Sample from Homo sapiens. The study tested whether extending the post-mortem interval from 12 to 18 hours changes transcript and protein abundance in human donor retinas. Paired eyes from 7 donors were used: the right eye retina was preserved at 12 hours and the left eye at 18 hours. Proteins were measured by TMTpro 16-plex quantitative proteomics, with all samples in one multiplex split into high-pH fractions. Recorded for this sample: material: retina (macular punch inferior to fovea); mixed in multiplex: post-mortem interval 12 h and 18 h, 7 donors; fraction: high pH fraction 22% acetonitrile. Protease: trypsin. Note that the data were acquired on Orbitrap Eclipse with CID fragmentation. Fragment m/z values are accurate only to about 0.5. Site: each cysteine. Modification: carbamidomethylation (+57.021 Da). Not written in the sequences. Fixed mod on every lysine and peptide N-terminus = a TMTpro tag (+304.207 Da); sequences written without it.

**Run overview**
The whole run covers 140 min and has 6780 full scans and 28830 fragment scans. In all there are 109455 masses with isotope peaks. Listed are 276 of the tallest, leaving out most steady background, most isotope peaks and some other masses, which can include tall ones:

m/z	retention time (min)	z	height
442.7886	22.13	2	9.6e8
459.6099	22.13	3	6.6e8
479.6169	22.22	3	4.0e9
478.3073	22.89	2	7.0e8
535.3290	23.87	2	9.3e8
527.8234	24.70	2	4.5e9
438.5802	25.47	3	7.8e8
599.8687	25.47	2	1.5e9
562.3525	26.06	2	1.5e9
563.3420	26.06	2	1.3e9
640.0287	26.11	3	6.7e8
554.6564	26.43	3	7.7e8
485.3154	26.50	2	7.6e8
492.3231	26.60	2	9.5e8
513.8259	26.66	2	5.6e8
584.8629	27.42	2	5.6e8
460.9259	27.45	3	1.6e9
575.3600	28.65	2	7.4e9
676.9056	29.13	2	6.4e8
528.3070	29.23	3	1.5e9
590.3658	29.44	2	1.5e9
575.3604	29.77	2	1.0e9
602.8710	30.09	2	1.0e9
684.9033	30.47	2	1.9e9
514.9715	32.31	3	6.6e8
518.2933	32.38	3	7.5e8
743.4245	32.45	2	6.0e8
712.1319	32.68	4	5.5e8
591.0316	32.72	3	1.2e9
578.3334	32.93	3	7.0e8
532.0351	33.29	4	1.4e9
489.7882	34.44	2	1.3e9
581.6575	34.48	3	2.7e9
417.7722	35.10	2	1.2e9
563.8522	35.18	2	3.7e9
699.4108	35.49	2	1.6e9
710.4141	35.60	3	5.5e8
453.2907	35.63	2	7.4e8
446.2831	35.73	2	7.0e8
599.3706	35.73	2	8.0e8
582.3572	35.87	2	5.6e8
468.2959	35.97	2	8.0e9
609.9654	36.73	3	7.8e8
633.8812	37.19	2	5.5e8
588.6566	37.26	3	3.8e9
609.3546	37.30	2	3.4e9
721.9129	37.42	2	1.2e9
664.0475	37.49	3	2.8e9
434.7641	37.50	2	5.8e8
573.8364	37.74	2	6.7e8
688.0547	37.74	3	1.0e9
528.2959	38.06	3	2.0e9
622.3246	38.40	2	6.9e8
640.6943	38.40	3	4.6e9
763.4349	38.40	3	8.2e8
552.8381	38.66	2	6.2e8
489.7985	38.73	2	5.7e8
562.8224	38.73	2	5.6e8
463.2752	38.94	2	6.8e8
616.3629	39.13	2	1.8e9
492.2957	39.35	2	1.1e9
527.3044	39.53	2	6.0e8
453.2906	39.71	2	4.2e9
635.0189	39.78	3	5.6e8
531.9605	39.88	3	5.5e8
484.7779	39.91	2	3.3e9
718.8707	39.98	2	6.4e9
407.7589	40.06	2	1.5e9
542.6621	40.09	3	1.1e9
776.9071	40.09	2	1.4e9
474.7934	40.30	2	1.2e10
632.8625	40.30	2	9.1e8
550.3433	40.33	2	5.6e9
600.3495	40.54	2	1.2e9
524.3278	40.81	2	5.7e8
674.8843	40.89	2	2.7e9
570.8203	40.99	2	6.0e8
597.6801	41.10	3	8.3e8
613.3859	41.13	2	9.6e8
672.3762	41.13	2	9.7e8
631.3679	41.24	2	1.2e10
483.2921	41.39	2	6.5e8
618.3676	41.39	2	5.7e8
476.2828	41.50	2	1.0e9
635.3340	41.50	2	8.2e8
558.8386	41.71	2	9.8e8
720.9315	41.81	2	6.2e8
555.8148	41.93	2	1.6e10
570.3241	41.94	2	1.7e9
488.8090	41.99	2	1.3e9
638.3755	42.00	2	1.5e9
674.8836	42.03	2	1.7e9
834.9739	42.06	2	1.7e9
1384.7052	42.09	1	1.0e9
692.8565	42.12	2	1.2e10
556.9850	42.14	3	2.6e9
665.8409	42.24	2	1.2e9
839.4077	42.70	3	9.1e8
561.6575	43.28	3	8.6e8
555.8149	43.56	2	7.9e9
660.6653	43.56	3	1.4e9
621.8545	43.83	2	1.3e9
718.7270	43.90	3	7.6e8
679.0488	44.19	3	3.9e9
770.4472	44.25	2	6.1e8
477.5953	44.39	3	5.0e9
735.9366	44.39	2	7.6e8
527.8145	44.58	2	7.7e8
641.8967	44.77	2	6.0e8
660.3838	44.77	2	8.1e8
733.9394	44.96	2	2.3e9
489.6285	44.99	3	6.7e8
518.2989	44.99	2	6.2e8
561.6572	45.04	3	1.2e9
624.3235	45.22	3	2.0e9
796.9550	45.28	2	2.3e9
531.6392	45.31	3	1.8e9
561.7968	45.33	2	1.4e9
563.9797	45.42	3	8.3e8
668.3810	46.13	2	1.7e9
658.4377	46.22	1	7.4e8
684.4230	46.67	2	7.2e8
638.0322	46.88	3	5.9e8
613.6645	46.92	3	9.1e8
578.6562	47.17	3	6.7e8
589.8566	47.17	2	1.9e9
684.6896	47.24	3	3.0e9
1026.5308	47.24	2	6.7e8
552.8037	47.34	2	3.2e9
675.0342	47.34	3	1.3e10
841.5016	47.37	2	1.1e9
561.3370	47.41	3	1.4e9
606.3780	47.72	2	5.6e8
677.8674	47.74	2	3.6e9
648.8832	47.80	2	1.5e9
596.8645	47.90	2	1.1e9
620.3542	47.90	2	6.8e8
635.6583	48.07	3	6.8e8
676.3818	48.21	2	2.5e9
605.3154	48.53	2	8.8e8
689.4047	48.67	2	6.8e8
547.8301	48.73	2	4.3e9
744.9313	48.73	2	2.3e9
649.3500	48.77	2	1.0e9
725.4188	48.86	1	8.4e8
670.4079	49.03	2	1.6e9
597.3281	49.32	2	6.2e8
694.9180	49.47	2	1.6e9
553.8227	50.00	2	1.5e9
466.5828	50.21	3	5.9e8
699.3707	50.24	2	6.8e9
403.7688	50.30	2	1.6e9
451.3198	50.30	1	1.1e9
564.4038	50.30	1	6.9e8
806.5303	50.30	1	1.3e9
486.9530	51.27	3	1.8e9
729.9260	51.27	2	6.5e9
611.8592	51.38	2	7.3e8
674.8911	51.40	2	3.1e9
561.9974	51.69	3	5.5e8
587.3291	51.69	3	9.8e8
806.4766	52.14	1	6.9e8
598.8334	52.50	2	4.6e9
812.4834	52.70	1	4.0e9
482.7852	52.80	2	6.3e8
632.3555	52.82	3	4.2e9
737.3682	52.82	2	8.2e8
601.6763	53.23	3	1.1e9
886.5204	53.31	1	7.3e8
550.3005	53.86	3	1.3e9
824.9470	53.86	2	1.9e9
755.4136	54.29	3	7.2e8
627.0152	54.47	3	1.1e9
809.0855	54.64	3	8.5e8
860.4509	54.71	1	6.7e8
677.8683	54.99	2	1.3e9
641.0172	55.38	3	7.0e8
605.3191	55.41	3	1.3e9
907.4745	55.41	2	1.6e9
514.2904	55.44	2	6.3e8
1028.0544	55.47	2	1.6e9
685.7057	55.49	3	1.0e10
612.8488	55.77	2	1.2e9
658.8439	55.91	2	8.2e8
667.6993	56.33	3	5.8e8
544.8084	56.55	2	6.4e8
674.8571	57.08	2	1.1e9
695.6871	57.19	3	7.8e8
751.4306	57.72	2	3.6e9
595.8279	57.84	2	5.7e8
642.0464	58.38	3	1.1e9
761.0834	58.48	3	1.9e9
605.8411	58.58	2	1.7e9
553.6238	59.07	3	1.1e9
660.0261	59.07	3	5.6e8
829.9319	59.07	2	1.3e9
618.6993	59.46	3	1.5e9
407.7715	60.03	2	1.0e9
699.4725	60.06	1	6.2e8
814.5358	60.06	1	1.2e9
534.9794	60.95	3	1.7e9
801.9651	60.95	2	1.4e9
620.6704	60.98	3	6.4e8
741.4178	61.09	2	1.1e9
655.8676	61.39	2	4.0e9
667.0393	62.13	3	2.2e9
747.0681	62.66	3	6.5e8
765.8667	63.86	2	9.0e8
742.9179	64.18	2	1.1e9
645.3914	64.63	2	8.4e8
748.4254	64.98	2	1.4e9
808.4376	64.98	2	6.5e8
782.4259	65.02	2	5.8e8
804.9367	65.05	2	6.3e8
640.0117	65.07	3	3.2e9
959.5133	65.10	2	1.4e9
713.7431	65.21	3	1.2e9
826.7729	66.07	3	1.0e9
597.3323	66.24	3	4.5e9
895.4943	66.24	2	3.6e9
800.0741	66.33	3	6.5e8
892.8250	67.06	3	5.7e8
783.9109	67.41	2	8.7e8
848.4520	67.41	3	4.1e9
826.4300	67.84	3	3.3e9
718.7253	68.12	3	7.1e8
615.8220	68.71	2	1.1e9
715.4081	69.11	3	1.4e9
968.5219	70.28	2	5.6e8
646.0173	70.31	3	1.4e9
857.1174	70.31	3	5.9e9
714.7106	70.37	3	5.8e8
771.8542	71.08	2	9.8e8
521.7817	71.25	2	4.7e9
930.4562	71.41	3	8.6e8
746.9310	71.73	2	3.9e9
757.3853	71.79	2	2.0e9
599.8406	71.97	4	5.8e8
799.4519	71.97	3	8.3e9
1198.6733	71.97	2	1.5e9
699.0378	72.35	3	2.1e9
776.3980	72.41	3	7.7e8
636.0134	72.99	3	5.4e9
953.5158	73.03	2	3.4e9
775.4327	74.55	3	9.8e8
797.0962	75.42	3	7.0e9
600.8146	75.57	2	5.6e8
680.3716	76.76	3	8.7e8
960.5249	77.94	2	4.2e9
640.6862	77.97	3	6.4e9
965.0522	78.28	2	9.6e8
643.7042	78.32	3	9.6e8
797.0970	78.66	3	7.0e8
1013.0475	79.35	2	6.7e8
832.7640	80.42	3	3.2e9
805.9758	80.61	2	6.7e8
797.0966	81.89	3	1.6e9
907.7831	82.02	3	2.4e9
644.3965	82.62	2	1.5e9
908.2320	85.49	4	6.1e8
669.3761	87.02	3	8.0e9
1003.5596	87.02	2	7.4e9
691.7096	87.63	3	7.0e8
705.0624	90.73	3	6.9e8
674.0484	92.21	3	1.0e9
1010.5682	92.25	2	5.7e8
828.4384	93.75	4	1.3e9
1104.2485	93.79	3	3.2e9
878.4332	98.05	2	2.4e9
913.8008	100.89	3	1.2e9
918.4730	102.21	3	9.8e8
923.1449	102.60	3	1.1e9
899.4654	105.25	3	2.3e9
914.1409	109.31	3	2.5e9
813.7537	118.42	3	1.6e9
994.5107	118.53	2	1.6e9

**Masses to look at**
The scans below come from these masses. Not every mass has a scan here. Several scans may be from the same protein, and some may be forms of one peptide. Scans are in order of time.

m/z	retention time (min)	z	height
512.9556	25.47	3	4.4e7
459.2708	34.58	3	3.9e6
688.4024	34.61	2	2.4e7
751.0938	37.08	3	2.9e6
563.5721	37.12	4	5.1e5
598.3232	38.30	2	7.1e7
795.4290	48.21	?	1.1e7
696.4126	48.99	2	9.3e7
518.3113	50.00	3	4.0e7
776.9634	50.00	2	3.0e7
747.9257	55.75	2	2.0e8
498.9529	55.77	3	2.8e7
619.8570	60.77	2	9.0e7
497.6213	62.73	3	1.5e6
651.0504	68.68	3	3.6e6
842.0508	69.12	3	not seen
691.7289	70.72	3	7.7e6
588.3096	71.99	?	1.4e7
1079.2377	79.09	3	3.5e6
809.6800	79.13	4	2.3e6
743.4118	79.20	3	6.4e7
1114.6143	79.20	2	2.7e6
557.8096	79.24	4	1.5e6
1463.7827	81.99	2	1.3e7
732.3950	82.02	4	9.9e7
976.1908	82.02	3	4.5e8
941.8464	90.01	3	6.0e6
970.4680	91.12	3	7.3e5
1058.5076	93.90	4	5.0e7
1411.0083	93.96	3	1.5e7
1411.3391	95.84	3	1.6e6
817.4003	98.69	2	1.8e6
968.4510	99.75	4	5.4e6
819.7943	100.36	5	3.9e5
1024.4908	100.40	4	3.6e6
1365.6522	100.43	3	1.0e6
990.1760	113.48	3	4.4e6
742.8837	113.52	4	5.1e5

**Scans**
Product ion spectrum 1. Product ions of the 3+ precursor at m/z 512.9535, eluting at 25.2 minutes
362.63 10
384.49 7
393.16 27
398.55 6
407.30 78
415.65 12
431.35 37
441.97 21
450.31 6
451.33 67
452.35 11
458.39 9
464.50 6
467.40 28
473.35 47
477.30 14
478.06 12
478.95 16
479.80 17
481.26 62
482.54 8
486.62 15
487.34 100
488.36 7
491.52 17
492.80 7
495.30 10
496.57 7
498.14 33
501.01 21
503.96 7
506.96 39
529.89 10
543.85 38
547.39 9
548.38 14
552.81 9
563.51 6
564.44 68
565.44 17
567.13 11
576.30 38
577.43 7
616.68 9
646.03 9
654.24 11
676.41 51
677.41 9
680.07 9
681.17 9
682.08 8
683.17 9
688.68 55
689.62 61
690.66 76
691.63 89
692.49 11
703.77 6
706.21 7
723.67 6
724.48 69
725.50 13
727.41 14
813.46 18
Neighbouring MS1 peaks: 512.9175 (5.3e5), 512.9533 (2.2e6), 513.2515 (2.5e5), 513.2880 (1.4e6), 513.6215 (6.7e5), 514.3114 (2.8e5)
Fragment ions:
407.30 → b4++
431.35 → y4++
451.33 → y1+
452.35 → y1+ 13C
487.34 → b5++
506.96 → precursor-H2O+++
543.85 → b6++
547.39 → b2+
552.81 → y6++
564.44 → y2+
565.44 → y2+ 13C
676.41 → b3+
677.41 → b3+ 13C
724.48 → y3+
725.50 → y3+ 13C
813.46 → b4+
Ranked matches:
1. QNEHCLK - 99%
Source protein: Unconventional myosin-Vb (MYO5B, Q9ULV0)

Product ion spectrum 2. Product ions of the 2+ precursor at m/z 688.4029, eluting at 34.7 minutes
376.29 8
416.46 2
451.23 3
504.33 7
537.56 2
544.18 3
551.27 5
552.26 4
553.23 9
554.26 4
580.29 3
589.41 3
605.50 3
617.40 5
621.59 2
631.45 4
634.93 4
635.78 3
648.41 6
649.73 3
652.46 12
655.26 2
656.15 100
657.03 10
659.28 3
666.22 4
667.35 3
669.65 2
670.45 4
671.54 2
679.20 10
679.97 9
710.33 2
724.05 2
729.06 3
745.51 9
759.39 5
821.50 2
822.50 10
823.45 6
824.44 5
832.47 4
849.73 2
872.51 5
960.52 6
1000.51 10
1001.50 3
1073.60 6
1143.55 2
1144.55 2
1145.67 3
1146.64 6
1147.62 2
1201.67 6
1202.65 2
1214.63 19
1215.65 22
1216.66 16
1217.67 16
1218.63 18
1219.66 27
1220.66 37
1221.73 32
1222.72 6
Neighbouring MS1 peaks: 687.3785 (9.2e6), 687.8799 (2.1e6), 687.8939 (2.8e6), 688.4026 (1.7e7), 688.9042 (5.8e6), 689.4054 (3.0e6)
Fragment ions:
376.29 → b1+
504.33 → b2+
589.41 → a3+
617.40 → b3+
631.45 → y5+
679.20 → precursor-H2O++
745.51 → b4+
759.39 → y6+
832.47 → b5+
872.51 → y7+
960.52 → b6+
1000.51 → y8+
1001.50 → y8+ 13C
1073.60 → b7+
1201.67 → b8+
1202.65 → b8+ 13C
Ranked matches:
1. AQLQSQLQR - 90%
Source protein: Rootletin (CROCC, Q5TZA2)

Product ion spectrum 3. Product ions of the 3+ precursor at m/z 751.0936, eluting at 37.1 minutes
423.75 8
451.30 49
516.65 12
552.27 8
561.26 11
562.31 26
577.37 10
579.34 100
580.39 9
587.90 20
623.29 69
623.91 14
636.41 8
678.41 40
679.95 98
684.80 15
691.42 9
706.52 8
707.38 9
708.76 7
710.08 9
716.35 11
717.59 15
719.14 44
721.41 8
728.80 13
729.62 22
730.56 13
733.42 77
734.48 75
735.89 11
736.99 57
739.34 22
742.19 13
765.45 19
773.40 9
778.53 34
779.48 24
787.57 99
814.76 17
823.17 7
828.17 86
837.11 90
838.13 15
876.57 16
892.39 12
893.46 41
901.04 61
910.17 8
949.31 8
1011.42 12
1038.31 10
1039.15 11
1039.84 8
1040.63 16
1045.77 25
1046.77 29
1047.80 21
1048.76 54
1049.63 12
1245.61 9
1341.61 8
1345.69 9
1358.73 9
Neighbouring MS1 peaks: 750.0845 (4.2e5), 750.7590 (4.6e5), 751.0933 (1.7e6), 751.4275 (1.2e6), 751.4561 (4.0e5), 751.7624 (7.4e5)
Fragment ions:
423.75 → b4++
451.30 → y1+
516.65 → b6++
552.27 → b7++
561.26 → a2+ or y2-H2O+
562.31 → y2-NH3+
579.34 → y2+
580.39 → y2+ 13C
587.90 → b8++
623.29 → b9++
678.41 → y3+
679.95 → b10++
736.99 → b11++
778.53 → b12-H2O++
779.48 → y4+
787.57 → b12++
823.17 → y13-H2O++
837.11 → b13++
893.46 → y5+
901.04 → b14++
910.17 → y14++
1245.61 → b9+
1358.73 → b10+
Ranked matches:
1. QRQEGEAAALNTVQK - 99%
Source protein: Rootletin (CROCC, Q5TZA2)

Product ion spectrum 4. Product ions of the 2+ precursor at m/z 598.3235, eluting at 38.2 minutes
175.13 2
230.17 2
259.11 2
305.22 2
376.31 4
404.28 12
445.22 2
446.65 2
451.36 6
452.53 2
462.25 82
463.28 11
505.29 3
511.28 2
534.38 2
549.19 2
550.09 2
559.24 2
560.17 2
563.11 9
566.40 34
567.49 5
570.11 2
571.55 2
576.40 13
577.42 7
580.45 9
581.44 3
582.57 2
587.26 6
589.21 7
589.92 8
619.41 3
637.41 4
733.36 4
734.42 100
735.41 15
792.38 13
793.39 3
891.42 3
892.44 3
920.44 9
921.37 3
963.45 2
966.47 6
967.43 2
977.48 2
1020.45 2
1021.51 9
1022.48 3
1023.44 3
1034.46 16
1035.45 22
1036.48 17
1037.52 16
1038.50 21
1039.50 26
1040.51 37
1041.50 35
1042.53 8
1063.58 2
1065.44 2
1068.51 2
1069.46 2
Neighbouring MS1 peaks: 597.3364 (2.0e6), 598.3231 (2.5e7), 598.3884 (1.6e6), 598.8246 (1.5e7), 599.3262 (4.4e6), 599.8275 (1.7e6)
Fragment ions:
175.13 → y1+
259.11 → y2-NH3+
376.31 → a1+
404.28 → b1+
445.22 → y3-NH3+
462.25 → y3+
463.28 → y3+ 13C
505.29 → b2+
559.24 → y4-H2O+
560.17 → y4-NH3+
619.41 → b3+
734.42 → b4+
735.41 → b4+ 13C
792.38 → y6+
793.39 → y6+ 13C
892.44 → a5+
920.44 → b5+
921.37 → b5+ 13C
1021.51 → b6+
1022.48 → b6+ 13C
Ranked matches:
1. VTNDWTR - 99%
Source protein: Rootletin (CROCC, Q5TZA2)

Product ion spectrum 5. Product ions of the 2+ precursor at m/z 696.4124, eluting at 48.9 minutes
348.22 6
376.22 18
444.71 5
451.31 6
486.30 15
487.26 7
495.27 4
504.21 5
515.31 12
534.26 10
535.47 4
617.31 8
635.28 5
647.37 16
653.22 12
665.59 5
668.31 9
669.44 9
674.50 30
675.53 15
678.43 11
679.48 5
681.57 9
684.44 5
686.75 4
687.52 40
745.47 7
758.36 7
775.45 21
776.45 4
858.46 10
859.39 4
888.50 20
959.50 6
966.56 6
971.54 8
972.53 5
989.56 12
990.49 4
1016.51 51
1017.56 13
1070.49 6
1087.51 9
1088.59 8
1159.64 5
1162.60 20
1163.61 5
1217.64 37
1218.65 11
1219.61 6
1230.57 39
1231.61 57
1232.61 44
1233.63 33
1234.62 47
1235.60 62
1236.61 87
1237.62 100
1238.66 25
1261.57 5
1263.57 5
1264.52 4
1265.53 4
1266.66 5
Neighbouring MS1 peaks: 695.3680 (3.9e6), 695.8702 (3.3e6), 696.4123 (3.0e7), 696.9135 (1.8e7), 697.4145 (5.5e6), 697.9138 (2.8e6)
Fragment ions:
348.22 → a1+
376.22 → b1+
486.30 → y4-H2O+
504.21 → y4+
534.26 → b3+
617.31 → y5+
647.37 → b4+
687.52 → precursor-H2O++
745.47 → y6+
758.36 → b5-NH3+
775.45 → b5+
776.45 → b5+ 13C
858.46 → y7+
859.39 → y7+ 13C
888.50 → b6+
959.50 → y8+
971.54 → b7-H2O+
989.56 → b7+
990.49 → b7+ 13C
1016.51 → y9+
1017.56 → y9+ 13C
1217.64 → b9+
1218.65 → b9+ 13C
Ranked matches:
1. AGTLQLTVER - 99%
Source protein: Rootletin (CROCC, Q5TZA2)

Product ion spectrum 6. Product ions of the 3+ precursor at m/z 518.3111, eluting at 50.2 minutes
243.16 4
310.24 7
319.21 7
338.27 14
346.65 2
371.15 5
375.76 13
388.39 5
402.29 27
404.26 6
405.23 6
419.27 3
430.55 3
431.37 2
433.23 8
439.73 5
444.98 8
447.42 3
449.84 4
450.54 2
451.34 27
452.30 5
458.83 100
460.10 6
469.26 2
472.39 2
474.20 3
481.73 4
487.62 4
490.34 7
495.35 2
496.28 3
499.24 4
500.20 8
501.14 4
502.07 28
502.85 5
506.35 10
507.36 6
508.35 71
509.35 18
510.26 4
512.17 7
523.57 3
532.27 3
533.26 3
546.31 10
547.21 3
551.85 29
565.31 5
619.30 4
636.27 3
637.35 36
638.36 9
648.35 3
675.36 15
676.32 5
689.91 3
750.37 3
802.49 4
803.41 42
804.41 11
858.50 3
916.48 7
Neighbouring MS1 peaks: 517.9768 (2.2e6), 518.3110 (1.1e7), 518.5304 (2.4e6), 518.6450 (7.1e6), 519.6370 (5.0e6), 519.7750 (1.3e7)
Fragment ions:
338.27 → b3++
375.76 → y4++
402.29 → b4++
405.23 → a1+
439.73 → y5++
451.34 → y1+
452.30 → y1+ 13C
458.83 → b5++
490.34 → y2-H2O+
508.35 → y2+
509.35 → y2+ 13C
546.31 → b2+
547.21 → b2+ 13C
551.85 → b7++ or y7-H2O++
619.30 → y3-H2O+
637.35 → y3+
638.36 → y3+ 13C
675.36 → b3+
676.32 → b3+ 13C
750.37 → y4+
803.41 → b4+
804.41 → b4+ 13C
916.48 → b5+
Ranked matches:
1. QLEQLEGK - 99%
Source protein: Rootletin (CROCC, Q5TZA2) (or a close relative)

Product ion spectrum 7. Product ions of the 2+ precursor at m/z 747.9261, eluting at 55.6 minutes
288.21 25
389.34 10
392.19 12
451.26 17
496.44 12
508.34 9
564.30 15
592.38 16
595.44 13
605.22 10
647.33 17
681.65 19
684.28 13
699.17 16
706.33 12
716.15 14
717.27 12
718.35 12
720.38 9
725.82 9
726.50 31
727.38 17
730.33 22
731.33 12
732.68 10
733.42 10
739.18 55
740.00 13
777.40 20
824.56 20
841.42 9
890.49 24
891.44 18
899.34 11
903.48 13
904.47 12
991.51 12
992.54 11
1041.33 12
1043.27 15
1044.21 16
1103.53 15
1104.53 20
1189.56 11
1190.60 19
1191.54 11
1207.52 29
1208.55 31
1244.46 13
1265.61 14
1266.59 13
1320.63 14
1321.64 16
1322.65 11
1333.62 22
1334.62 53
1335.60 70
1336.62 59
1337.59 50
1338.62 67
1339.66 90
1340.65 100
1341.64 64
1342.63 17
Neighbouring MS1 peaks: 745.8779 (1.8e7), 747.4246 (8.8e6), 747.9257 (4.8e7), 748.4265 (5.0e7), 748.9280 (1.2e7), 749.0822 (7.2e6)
Fragment ions:
288.21 → y2+
392.19 → b1+
564.30 → a3+
592.38 → b3+
605.22 → y5+
706.33 → b4+
718.35 → y6+
739.18 → precursor-H2O++
777.40 → b5+
890.49 → b6+
903.48 → y8+
991.51 → b7+
1103.53 → y10+
1189.56 → b9-H2O+
1190.60 → b9-NH3+
1191.54 → b9-NH3+ 13C
1207.52 → b9+
1320.63 → b10+
Ranked matches:
1. STVNALTSELR - 99%
Source protein: Rootletin (CROCC, Q5TZA2)

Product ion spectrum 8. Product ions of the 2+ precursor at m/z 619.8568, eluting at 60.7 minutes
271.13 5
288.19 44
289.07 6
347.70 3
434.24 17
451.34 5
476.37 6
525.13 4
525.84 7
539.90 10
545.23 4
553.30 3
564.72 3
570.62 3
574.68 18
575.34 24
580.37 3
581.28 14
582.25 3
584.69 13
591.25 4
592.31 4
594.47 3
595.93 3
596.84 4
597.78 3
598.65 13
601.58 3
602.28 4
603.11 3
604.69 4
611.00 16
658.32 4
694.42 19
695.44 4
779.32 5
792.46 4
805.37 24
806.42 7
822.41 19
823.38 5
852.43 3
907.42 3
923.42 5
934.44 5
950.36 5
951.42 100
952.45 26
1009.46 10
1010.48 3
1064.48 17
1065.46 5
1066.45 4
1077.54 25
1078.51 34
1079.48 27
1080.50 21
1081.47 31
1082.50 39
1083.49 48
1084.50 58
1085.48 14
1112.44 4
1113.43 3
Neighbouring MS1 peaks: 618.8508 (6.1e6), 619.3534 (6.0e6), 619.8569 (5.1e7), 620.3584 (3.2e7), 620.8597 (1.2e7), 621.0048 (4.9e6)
Fragment ions:
271.13 → y2-NH3+
288.19 → y2+
434.24 → b1+
545.23 → y4+
553.30 → a2+
581.28 → b2+
582.25 → b2+ 13C
611.00 → precursor-H2O++
658.32 → y5+
694.42 → b3+
695.44 → b3+ 13C
805.37 → y6+
806.42 → y6+ 13C
822.41 → b4+
823.38 → b4+ 13C
934.44 → b5-NH3+
951.42 → b5+
952.45 → b5+ 13C
1064.48 → b6+
1065.46 → b6+ 13C
Ranked matches:
1. EFLQELR - 95%
Source protein: Rootletin (CROCC, Q5TZA2) (or a close relative)

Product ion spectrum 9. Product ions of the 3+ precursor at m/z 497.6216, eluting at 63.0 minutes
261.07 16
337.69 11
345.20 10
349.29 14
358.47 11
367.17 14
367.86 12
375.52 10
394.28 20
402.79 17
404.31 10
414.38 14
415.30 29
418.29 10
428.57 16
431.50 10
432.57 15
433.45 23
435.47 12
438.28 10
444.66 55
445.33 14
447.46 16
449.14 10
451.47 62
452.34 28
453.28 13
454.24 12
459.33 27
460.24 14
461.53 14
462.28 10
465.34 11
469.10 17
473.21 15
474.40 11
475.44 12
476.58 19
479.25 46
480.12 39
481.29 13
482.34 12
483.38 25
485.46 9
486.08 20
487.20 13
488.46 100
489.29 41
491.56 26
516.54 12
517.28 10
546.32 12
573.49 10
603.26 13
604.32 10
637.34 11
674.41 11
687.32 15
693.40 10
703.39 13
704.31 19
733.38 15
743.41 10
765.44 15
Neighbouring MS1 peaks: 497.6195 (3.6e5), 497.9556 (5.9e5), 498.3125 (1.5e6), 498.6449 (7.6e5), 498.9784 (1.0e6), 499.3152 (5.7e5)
Fragment ions:
345.20 → y3+
402.79 → b5++
418.29 → b1+
444.66 → y8++
451.47 → b6-H2O++
459.33 → y4+
687.32 → y6+
733.38 → b4+
Ranked matches:
1. LSVEADINGLR - 85%
2. IQQLTEEIGR - 10%
Source protein: Keratin, type I cytoskeletal 17 (KRT17, Q04695) (or a close relative), a common contaminant

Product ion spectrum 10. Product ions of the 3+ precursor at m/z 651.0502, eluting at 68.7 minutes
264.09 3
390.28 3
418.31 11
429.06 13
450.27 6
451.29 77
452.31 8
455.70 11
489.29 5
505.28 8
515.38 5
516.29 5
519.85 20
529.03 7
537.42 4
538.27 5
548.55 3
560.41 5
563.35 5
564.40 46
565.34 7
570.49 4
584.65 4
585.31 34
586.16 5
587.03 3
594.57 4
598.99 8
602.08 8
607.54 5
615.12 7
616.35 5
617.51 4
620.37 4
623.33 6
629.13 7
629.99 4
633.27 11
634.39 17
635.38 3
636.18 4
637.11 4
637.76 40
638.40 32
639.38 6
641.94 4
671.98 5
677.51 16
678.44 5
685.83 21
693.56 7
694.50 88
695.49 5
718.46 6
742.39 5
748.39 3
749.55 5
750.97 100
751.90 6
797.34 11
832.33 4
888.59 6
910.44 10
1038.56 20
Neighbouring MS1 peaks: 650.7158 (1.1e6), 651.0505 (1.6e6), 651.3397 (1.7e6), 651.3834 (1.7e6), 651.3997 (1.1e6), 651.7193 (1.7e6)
Fragment ions:
451.29 → y1+
452.31 → y1+ 13C
560.41 → y7++
564.40 → y2+
565.34 → y2+ 13C
602.08 → b8++
637.76 → b9++
677.51 → y3+
678.44 → y3+ 13C
685.83 → b10-H2O++ or b10-NH3++
694.50 → b10++
748.39 → y4+
750.97 → b11++
832.33 → b5+
Ranked matches:
1. VADLEQENALLK - 90%
Source protein: Unconventional myosin-Vb (MYO5B, Q9ULV0)

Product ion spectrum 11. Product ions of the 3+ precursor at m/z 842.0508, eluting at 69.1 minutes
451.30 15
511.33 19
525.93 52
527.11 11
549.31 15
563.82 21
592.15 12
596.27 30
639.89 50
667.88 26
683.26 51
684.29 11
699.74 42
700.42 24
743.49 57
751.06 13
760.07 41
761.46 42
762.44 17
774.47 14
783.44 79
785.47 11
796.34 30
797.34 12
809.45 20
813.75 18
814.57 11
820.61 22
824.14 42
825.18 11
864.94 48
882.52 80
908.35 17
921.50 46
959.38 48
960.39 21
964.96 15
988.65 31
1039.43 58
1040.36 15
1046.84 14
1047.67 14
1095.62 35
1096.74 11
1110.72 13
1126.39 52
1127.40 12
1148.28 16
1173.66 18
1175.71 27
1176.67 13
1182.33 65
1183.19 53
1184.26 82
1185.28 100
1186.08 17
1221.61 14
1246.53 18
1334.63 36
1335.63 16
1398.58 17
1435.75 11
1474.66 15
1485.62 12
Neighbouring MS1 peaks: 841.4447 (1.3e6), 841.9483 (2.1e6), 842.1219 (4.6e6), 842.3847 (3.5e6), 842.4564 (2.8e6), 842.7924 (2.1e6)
Fragment ions:
592.15 → b3+
596.27 → y4+
683.26 → y5+
684.29 → y5+ 13C
699.74 → y11++
743.49 → y12++
774.47 → b12-H2O++
783.44 → b12++
796.34 → y6+
797.34 → y6+ 13C
864.94 → b13++
908.35 → b6-H2O+
921.50 → b14++
959.38 → y7+
960.39 → y7+ 13C
964.96 → b15++
1039.43 → b7+
1040.36 → b7+ 13C
1095.62 → b17++
1126.39 → b8+
1127.40 → b8+ 13C
1175.71 → b18++
1398.58 → y11+
1485.62 → y12+
Ranked matches:
1. DGDSCSISPQDVYLSNFCR - 90%
Source protein: Unconventional myosin-Vb (MYO5B, Q9ULV0)

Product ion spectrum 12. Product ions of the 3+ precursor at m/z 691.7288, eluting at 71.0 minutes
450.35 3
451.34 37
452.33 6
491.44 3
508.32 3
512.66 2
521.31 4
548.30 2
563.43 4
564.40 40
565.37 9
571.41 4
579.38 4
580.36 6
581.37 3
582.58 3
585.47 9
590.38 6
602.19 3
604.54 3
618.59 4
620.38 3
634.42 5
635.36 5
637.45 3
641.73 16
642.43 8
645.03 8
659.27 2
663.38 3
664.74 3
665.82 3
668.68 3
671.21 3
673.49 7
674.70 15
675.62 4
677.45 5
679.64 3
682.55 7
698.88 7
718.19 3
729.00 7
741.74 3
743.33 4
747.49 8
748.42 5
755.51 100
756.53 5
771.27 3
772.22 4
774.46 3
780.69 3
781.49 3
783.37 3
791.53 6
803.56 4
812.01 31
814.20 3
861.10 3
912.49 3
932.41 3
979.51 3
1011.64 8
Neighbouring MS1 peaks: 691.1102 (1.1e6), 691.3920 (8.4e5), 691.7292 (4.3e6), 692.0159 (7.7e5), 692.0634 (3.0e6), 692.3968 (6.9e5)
Fragment ions:
451.34 → y1+
452.33 → y1+ 13C
564.40 → y2+
565.37 → y2+ 13C
585.47 → b7++
620.38 → b3+
641.73 → b8++
677.45 → y3+
755.51 → b10++
783.37 → b4+
791.53 → y4+
812.01 → b11++
912.49 → b5+
Ranked matches:
1. DTVYEEQINILK - 99%
Source protein: Unconventional myosin-Vb (MYO5B, Q9ULV0)

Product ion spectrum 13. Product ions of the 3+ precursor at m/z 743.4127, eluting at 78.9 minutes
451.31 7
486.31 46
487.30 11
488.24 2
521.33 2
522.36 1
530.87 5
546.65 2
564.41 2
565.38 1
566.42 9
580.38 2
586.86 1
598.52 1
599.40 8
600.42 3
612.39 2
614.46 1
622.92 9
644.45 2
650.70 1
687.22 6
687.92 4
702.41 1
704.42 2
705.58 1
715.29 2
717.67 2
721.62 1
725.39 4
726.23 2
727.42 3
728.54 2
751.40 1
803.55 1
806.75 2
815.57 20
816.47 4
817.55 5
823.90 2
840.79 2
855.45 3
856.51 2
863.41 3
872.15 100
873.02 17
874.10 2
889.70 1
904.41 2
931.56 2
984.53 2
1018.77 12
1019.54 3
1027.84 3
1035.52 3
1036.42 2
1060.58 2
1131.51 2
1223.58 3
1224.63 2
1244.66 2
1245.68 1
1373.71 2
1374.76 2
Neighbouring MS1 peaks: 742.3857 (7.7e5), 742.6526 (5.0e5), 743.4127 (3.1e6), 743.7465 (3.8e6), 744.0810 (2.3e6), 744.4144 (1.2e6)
Fragment ions:
486.31 → y4+
487.30 → y4+ 13C
566.42 → b8++
599.40 → y5+
600.42 → y5+ 13C
622.92 → b9++
715.29 → b4-NH3+
727.42 → y6+
815.57 → b12++
855.45 → y7+
856.51 → y7+ 13C
872.15 → b13++
984.53 → y8+
1018.77 → b16-H2O++
1027.84 → b16++
1131.51 → b8+
1244.66 → b9+
1245.68 → b9+ 13C
1373.71 → b10+
1374.76 → b10+ 13C
Ranked matches:
1. VAEQAQEALEQQLPTLR - 99%
Source protein: Rootletin (CROCC, Q5TZA2)

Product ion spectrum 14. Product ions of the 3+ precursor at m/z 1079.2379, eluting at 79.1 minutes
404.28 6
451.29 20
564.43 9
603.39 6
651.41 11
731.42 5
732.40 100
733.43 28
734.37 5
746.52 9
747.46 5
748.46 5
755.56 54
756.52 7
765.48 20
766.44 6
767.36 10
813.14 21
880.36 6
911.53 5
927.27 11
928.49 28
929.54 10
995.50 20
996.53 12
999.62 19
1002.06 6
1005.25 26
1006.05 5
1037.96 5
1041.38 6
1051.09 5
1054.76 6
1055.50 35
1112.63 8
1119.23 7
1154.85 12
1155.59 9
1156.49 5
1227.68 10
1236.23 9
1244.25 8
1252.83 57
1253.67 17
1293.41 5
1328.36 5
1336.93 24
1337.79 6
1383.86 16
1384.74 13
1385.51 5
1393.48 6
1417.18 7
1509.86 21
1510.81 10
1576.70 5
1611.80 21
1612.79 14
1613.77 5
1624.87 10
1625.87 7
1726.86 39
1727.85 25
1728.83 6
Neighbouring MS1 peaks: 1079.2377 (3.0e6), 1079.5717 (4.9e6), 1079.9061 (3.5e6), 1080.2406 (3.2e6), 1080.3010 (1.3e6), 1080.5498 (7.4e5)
Fragment ions:
404.28 → b1+
451.29 → y1+
564.43 → y2+
603.39 → b3+
651.41 → y3+
732.40 → b4+
733.43 → b4+ 13C
748.46 → y4-NH3+
755.56 → y11++
765.48 → y4+
766.44 → y4+ 13C
813.14 → y12++
911.53 → y5-NH3+
927.27 → y14++
928.49 → y5+
929.54 → y5+ 13C
999.62 → y6+
1005.25 → b16++
1054.76 → b7+
1112.63 → y7+
1119.23 → b18++
1154.85 → b19++
1155.59 → b8+ or y18++
1227.68 → y8+
1236.23 → b20++
1252.83 → y20++
1293.41 → b21++
1336.93 → b22++
1383.86 → b10+
1384.74 → b10+ 13C
1393.48 → b23++
1417.18 → y23++
1509.86 → y11+
1510.81 → y11+ 13C
1611.80 → b12+
1612.79 → b12+ 13C
1624.87 → y12+
1625.87 → y12+ 13C
1726.86 → b13+
1727.85 → b13+ 13C
Ranked matches:
1. VQAEPPQTDIDLDPNADLAYNSLK - 99%
Source protein: Unconventional myosin-Vb (MYO5B, Q9ULV0)

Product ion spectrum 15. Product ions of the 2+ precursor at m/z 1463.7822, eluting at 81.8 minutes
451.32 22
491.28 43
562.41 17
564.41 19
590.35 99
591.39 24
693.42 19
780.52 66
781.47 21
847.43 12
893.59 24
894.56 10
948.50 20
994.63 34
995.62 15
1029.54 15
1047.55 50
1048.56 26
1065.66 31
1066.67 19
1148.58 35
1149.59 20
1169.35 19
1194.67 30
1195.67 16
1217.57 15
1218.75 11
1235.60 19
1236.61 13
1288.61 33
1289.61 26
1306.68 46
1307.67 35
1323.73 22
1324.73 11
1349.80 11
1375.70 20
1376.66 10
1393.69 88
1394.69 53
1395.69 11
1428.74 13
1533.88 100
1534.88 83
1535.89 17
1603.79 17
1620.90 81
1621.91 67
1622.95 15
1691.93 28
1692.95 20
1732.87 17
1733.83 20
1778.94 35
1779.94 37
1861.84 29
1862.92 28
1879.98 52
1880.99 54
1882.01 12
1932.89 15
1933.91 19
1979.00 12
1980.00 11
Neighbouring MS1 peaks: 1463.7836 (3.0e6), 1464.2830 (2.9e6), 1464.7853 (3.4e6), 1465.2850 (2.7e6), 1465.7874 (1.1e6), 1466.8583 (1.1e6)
Fragment ions:
451.32 → y1+
491.28 → b2+
562.41 → a3+
564.41 → y2+
590.35 → b3+
591.39 → b3+ 13C
693.42 → y3+
780.52 → y4+
781.47 → y4+ 13C
847.43 → b5+
893.59 → y5+
894.56 → y5+ 13C
948.50 → b6+
994.63 → y6+
995.62 → y6+ 13C
1029.54 → b7-H2O+
1047.55 → b7+
1048.56 → b7+ 13C
1065.66 → y7+
1066.67 → y7+ 13C
1148.58 → b8+
1149.59 → b8+ 13C
1169.35 → y19++
1194.67 → y8+
1195.67 → y8+ 13C
1217.57 → b9-H2O+
1235.60 → b9+
1236.61 → b9+ 13C
1288.61 → b10-H2O+
1289.61 → b10-H2O+ 13C
1306.68 → b10+
1307.67 → b10+ 13C
1323.73 → y9+
1324.73 → y9+ 13C
1375.70 → b11-H2O+
1376.66 → b11-H2O+ 13C
1393.69 → b11+
1394.69 → b11+ 13C
1533.88 → y11+
1534.88 → y11+ 13C
1603.79 → b13+
1620.90 → y12+
1621.91 → y12+ 13C
1691.93 → y13+
1692.95 → y13+ 13C
1732.87 → b14+
1733.83 → b14+ 13C
1778.94 → y14+
1779.94 → y14+ 13C
1861.84 → b15+
1862.92 → b15+ 13C
1879.98 → y15+
1880.99 → y15+ 13C
1932.89 → b16+
1933.91 → b16+ 13C
1979.00 → y16+
1980.00 → y16+ 13C
Ranked matches:
1. GEVPCTVTSASPLEEATLSELK - 99%
Source protein: ATP synthase peripheral stalk subunit OSCP, mitochondrial (ATP5PO, P48047)

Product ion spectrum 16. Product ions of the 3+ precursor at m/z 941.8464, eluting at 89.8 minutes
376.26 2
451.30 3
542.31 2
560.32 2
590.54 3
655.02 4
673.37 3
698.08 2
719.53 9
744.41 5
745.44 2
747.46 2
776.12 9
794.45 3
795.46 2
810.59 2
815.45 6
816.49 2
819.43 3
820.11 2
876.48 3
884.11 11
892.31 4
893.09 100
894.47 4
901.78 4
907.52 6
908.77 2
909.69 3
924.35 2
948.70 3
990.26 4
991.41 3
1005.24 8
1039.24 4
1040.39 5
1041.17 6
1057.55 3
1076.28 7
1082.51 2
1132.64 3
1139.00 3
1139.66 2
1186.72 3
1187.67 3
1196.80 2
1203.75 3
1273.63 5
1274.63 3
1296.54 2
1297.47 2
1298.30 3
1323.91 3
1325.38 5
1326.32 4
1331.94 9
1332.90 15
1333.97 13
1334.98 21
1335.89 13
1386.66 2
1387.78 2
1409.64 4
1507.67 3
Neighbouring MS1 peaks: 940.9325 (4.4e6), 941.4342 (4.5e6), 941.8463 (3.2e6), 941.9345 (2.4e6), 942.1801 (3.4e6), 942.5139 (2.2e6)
Fragment ions:
560.32 → y4+
655.02 → b6++
673.37 → y5+
719.53 → b7++ or a4+
744.41 → y6+
745.44 → y6+ 13C
747.46 → b4+
776.12 → b8++
815.45 → y7+
816.49 → y7+ 13C
819.43 → b9++
884.11 → b10++
948.70 → b11++
1005.24 → b12++
1039.24 → y15++
1057.55 → y9+
1076.28 → b14++
1132.64 → b15++
1186.72 → y10+
1187.67 → y10+ 13C
1203.75 → y18++
1273.63 → y11+
1274.63 → y11+ 13C
1325.38 → b18++
1386.66 → y12+
1387.78 → y12+ 13C
Ranked matches:
1. LEAEKEELSEEIAALQQER - 99%
Source protein: Rootletin (CROCC, Q5TZA2)

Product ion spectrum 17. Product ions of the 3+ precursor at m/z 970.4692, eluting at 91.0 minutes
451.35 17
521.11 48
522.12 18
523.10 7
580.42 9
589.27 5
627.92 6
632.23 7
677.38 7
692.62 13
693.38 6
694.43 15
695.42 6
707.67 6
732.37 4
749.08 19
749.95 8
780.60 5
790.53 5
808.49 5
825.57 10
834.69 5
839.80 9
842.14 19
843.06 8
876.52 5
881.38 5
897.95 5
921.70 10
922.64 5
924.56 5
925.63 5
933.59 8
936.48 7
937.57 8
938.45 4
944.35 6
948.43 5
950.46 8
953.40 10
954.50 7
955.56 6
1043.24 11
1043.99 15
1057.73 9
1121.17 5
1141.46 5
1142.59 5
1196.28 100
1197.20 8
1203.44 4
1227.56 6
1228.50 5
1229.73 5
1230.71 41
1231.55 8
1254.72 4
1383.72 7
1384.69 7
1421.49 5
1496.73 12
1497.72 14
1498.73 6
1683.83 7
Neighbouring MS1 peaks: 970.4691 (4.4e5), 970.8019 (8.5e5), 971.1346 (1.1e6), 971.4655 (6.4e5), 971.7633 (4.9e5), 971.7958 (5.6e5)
Fragment ions:
451.35 → y1+
580.42 → y2+
627.92 → b9++
677.38 → y3-NH3+
692.62 → b10++
694.43 → y3+
695.42 → y3+ 13C
749.08 → b11++
808.49 → y4-NH3+
825.57 → y4+
842.14 → b12++
881.38 → b6+
921.70 → b13++
936.48 → y5-H2O+
937.57 → y5-NH3+
938.45 → y5-NH3+ 13C
1043.24 → b15++
1141.46 → b8+
1227.56 → y7+
1228.50 → y7+ 13C
1254.72 → b9+
1383.72 → b10+
1384.69 → b10+ 13C
1496.73 → b11+
Ranked matches:
1. TSEGDSMELEIWCLEMNEK - 99%
Source protein: Autophagy-related protein 13 (ATG13, O75143)

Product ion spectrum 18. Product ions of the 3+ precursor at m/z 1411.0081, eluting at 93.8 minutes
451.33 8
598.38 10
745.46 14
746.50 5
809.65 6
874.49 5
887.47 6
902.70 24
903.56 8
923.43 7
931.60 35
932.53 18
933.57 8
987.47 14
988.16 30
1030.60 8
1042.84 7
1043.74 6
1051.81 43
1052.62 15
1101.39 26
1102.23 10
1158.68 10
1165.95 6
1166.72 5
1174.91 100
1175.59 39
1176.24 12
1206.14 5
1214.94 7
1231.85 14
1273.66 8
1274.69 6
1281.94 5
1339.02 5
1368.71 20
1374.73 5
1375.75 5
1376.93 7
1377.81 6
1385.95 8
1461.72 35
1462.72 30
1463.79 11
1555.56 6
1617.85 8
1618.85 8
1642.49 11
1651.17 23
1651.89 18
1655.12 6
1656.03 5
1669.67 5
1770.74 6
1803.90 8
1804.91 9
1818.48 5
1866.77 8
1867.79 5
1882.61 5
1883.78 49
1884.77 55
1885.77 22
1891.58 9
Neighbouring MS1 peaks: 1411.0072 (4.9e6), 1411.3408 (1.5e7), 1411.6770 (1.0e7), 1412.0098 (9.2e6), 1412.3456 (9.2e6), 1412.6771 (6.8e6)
Fragment ions:
451.33 → y1+
598.38 → y2+
745.46 → y3+
746.50 → y3+ 13C
809.65 → y12++
874.49 → y4+
902.70 → y14++
923.43 → b6+
931.60 → y5+
932.53 → y5+ 13C
987.47 → y16++
1030.60 → y6+
1051.81 → y17++
1101.39 → y18++
1158.68 → y7+
1174.91 → y19++
1273.66 → y8+
1274.69 → y8+ 13C
1281.94 → y21++
1374.73 → y9+
1375.75 → y9+ 13C
1461.72 → y10+
1462.72 → y10+ 13C
1555.56 → b12+
1617.85 → y12+
1618.85 → y12+ 13C
1651.17 → b29++
1669.67 → b13+
1770.74 → b14+
1803.90 → y14+
1804.91 → y14+ 13C
1866.77 → b15-NH3+
1867.79 → b15-NH3+ 13C
1883.78 → b15+
1884.77 → b15+ 13C
Ranked matches:
1. TDADSESDNSDNNTIFVQGLGEGVSTDQVGEFFK - 99%
Source protein: TATA-binding protein-associated factor 2N (TAF15, Q92804)

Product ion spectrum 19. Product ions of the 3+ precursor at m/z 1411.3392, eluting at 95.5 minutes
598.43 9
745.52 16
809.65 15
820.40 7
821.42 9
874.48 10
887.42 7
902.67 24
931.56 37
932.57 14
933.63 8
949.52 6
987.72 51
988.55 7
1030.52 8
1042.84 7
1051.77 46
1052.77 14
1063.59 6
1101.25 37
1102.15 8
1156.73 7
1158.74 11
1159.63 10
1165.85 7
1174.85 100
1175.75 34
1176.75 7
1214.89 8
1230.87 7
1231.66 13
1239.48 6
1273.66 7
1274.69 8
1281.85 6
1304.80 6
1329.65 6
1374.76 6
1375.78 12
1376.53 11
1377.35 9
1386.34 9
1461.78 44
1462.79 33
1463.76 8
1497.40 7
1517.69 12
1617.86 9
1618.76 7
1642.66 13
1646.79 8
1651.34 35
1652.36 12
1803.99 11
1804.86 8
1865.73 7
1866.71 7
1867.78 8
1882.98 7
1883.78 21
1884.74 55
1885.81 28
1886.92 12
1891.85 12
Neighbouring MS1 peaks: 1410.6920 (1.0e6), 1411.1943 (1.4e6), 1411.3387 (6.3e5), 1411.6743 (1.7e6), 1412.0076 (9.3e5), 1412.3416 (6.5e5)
Fragment ions:
598.43 → y2+
745.52 → y3+
809.65 → y12++
874.48 → y4+
902.67 → y14++
931.56 → y5+
932.57 → y5+ 13C
987.72 → y16++
1030.52 → y6+
1051.77 → y17++
1101.25 → y18++
1158.74 → y7+ or b19++
1165.85 → y19-H2O++
1174.85 → y19++
1214.89 → b20++
1239.48 → b9+
1273.66 → y8+
1281.85 → y21++
1374.76 → y9+
1386.34 → b24++
1461.78 → y10+
1462.79 → y10+ 13C
1497.40 → y25++
1617.86 → y12+
1618.76 → y12+ 13C
1642.66 → a13+ or b29-H2O++
1651.34 → b29++
1803.99 → y14+
1804.86 → y14+ 13C
1884.74 → b15+
1885.81 → b15+ 13C
Ranked matches:
1. TDADSESDNSDNN(+0.98)TIFVQGLGEGVSTDQVGEFFK - 30%
2. TDADSESDNSDN(+0.98)NTIFVQGLGEGVSTDQVGEFFK - 30%
3. TDADSESDNSDNNTIFVQ(+0.98)GLGEGVSTDQVGEFFK - 15%
4. TDADSESDNSDNNTIFVQGLGEGVSTDQ(+0.98)VGEFFK - 10%
Source protein: TATA-binding protein-associated factor 2N (TAF15, Q92804)

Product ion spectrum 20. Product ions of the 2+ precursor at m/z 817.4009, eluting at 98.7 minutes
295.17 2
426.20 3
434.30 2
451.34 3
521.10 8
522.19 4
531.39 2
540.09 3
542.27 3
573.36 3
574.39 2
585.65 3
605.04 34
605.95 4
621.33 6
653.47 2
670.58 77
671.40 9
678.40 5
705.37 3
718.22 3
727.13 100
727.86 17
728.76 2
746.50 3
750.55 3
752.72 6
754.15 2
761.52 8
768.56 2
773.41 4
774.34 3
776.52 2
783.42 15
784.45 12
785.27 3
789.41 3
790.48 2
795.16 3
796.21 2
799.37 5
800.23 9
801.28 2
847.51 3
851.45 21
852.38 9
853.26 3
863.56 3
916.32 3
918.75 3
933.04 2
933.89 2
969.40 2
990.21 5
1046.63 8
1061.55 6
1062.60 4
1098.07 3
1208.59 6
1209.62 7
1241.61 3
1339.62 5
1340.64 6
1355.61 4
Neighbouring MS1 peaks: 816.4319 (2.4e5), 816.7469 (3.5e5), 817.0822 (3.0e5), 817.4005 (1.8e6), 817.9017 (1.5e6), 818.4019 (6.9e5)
Fragment ions:
295.17 → y2+
426.20 → y3+
434.30 → b1+
573.36 → y4+
783.42 → y6+
851.45 → b5+
852.38 → b5+ 13C
969.40 → y8+
1061.55 → b7+
1062.60 → b7+ 13C
1208.59 → b8+
1339.62 → b9+
Ranked matches:
1. ECAGEPLFMLY - 90%
Source protein: Plexin-A1 (PLXNA1, Q9UIW2) (or a close relative)

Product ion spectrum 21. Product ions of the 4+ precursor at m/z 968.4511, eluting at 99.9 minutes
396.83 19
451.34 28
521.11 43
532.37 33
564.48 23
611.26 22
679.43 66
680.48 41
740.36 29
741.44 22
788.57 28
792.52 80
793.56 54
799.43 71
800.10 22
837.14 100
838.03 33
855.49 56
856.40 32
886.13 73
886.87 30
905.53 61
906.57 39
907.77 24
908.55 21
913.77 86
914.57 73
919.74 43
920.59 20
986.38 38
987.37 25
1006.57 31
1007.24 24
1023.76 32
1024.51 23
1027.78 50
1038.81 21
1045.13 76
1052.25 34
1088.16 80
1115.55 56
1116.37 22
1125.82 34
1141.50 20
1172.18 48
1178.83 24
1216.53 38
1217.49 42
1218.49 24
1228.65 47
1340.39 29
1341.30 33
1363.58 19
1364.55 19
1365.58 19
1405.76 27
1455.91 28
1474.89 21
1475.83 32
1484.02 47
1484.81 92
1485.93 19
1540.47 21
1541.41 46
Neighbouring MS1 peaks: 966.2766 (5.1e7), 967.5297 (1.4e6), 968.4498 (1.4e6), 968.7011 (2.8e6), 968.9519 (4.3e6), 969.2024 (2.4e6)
Fragment ions:
396.83 → b4++
532.37 → b2+
611.26 → y4+
679.43 → b3+
740.36 → y5+
792.52 → b4+
799.43 → b18+++
837.14 → b19+++
855.49 → y6+
856.40 → y6+ 13C
886.13 → b20+++
905.53 → b5+
906.57 → b5+ 13C
913.77 → y14++
919.74 → b21+++
986.38 → y7+
987.37 → y7+ 13C
1006.57 → b23+++
1023.76 → b15++
1115.55 → y8+
1116.37 → y8+ 13C
1178.83 → b27+++
1216.53 → y9+
1340.39 → y21++
1363.58 → y10+
1364.55 → y10+ 13C
1405.76 → b10-NH3+
1474.89 → y24-H2O++
1484.02 → y24++
1540.47 → y25++
Ranked matches:
1. VQFILGTEDDDEEHIPHDLFTEMDELCYR - 99%
Source protein: Sodium bicarbonate cotransporter 3 (SLC4A7, Q9Y6M7)

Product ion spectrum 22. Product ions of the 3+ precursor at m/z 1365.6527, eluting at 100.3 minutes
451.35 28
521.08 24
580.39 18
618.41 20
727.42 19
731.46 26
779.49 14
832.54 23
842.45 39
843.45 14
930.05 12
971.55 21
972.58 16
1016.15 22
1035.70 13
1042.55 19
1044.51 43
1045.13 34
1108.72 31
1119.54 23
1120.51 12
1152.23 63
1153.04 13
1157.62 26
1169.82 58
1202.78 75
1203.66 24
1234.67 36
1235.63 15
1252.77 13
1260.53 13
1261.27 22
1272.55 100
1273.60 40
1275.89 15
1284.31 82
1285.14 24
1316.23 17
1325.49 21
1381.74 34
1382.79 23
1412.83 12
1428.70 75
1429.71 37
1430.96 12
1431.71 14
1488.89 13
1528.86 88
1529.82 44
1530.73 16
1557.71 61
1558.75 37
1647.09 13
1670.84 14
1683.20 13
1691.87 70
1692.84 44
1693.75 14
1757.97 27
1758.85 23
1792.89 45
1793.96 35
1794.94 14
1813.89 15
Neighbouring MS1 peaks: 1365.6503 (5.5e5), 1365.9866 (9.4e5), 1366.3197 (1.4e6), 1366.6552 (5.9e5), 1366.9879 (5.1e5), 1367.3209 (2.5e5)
Fragment ions:
451.35 → y1+
580.39 → y2+
618.41 → b3+
727.42 → y3+
731.46 → b4+
779.49 → y11++
832.54 → b5+
842.45 → y4+
843.45 → y4+ 13C
930.05 → y14++
971.55 → y5+
1016.15 → y16++
1035.70 → y17-H2O++
1042.55 → y6+
1044.51 → y17++
1108.72 → y18++
1152.23 → y19++
1157.62 → y7+
1169.82 → b19++
1202.78 → y20++
1234.67 → b9+
1235.63 → b9+ 13C
1260.53 → b21-H2O++
1272.55 → y8+
1273.60 → y8+ 13C
1284.31 → y21++
1381.74 → b10+
1382.79 → b10+ 13C
1428.70 → y10+
1429.71 → y10+ 13C
1488.89 → y24++
1528.86 → b11+
1529.82 → b11+ 13C
1557.71 → y11+
1558.75 → y11+ 13C
1670.84 → y12+
1683.20 → y28++
1691.87 → b12+
1692.84 → b12+ 13C
1757.97 → y13+
1758.85 → y13+ 13C
1792.89 → b13+
1793.96 → b13+ 13C
1813.89 → b31-H2O++
Ranked matches:
1. ELALTSAEDFFYTSQGGDTSIEGVDDAEDFEK - 99%
Source protein: Unconventional myosin-Vb (MYO5B, Q9ULV0)

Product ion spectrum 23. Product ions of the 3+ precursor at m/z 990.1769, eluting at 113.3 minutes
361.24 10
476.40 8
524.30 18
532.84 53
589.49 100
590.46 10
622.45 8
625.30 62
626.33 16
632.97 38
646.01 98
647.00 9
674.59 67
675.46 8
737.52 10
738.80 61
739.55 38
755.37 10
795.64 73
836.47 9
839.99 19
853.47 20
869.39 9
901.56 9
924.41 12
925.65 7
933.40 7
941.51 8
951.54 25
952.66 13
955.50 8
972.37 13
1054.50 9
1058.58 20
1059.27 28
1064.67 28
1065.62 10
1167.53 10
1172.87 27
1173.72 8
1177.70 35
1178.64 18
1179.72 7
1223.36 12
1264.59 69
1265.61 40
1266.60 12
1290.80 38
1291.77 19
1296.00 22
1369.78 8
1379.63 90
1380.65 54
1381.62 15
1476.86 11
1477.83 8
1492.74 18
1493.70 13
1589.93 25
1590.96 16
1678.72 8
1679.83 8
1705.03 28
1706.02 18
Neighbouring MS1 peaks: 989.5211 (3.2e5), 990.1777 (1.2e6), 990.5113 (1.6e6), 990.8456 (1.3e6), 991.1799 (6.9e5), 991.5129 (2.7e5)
Fragment ions:
361.24 → y3+
476.40 → b6++
524.30 → y4+
532.84 → b7++
589.49 → b8++
622.45 → b3+
625.30 → y5+
626.33 → y5+ 13C
632.97 → y11++
646.01 → b9++
674.59 → b10++
737.52 → b4+
795.64 → b12++
836.47 → b5+
839.99 → y15++
853.47 → y7+
901.56 → b14++
924.41 → y8+
933.40 → b6-H2O+
951.54 → b6+
952.66 → b6+ 13C
1064.67 → b7+
1065.62 → b7+ 13C
1167.53 → y10+
1172.87 → b19++
1177.70 → b8+
1178.64 → b8+ 13C
1223.36 → b20++
1264.59 → y11+
1265.61 → y11+ 13C
1290.80 → b9+
1291.77 → b9+ 13C
1379.63 → y12+
1380.65 → y12+ 13C
1476.86 → b11+
1477.83 → b11+ 13C
1492.74 → y13+
1493.70 → y13+ 13C
1589.93 → b12+
1590.96 → b12+ 13C
1678.72 → y15+
1679.83 → y15+ 13C
1705.03 → b13+
1706.02 → b13+ 13C
Ranked matches:
1. AFVDVDLLLGEIDPDQADITYEGR - 99%
Source protein: Golgi-associated PDZ and coiled-coil motif-containing protein (GOPC, Q9HD26)

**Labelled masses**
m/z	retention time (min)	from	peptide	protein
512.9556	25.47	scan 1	QNEHCLK	MYO5B
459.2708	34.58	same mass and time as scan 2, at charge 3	AQLQSQLQR	CROCC
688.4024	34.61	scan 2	AQLQSQLQR	CROCC
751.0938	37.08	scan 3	QRQEGEAAALNTVQK	CROCC
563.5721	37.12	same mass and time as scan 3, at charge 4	QRQEGEAAALNTVQK	CROCC
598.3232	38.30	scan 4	VTNDWTR	CROCC
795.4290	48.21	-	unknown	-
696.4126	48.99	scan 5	AGTLQLTVER	CROCC
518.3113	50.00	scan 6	QLEQLEGK	CROCC (or a close relative)
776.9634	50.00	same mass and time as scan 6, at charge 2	QLEQLEGK	CROCC (or a close relative)
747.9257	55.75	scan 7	STVNALTSELR	CROCC
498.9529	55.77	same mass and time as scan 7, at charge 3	STVNALTSELR	CROCC
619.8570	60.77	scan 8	EFLQELR	CROCC (or a close relative)
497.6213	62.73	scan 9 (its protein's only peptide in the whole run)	LSVEADINGLR	KRT17 (or a close relative), a contaminant (rests on one peptide)
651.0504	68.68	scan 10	VADLEQENALLK	MYO5B
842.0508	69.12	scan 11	DGDSCSISPQDVYLSNFCR	MYO5B
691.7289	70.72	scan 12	DTVYEEQINILK	MYO5B
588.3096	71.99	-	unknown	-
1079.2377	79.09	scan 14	VQAEPPQTDIDLDPNADLAYNSLK	MYO5B
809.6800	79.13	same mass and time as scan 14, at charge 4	VQAEPPQTDIDLDPNADLAYNSLK	MYO5B
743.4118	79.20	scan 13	VAEQAQEALEQQLPTLR	CROCC
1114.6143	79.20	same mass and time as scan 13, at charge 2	VAEQAQEALEQQLPTLR	CROCC
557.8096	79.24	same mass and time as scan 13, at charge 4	VAEQAQEALEQQLPTLR	CROCC
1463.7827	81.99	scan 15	GEVPCTVTSASPLEEATLSELK	ATP5PO
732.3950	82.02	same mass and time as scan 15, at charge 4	GEVPCTVTSASPLEEATLSELK	ATP5PO
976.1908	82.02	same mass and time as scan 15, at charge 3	GEVPCTVTSASPLEEATLSELK	ATP5PO
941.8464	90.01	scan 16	LEAEKEELSEEIAALQQER	CROCC
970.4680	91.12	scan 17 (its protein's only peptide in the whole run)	TSEGDSMELEIWCLEMNEK	ATG13 (rests on one peptide)
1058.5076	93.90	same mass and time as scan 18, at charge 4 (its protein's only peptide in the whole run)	TDADSESDNSDNNTIFVQGLGEGVSTDQVGEFFK	TAF15 (rests on one peptide)
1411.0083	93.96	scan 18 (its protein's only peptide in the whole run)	TDADSESDNSDNNTIFVQGLGEGVSTDQVGEFFK	TAF15 (rests on one peptide)
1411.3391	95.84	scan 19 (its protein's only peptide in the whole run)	TDADSESDNSDNN(+0.98)TIFVQGLGEGVSTDQVGEFFK (site uncertain)	TAF15 (rests on one peptide)
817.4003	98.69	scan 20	ECAGEPLFMLY	PLXNA1 (or a close relative)
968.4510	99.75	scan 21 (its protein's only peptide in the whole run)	VQFILGTEDDDEEHIPHDLFTEMDELCYR	SLC4A7 (rests on one peptide)
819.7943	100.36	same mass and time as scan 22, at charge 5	ELALTSAEDFFYTSQGGDTSIEGVDDAEDFEK	MYO5B
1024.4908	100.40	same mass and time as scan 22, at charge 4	ELALTSAEDFFYTSQGGDTSIEGVDDAEDFEK	MYO5B
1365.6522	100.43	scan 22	ELALTSAEDFFYTSQGGDTSIEGVDDAEDFEK	MYO5B
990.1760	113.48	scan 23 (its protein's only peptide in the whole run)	AFVDVDLLLGEIDPDQADITYEGR	GOPC (rests on one peptide)
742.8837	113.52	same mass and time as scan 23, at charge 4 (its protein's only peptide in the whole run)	AFVDVDLLLGEIDPDQADITYEGR	GOPC (rests on one peptide)

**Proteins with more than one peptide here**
- Scans 1, 10, 11, 12, 14 and 22: 6 peptides of Unconventional myosin-Vb (MYO5B, Q9ULV0). These scans cover residues 276-307, 345-363, 570-581, 1017-1028, 1178-1201 and 1577-1583 of its 1848 residues.
- Scans 2, 3, 4, 5, 6, 7, 8, 13 and 16: 9 peptides of Rootletin (CROCC, Q5TZA2). These scans cover residues 260-266, 667-674, 810-826, 1014-1022, 1031-1049, 1108-1118, 1513-1519, 1700-1709 and 1821-1835 of its 2017 residues. 2 of the peptides could also come from a close relative.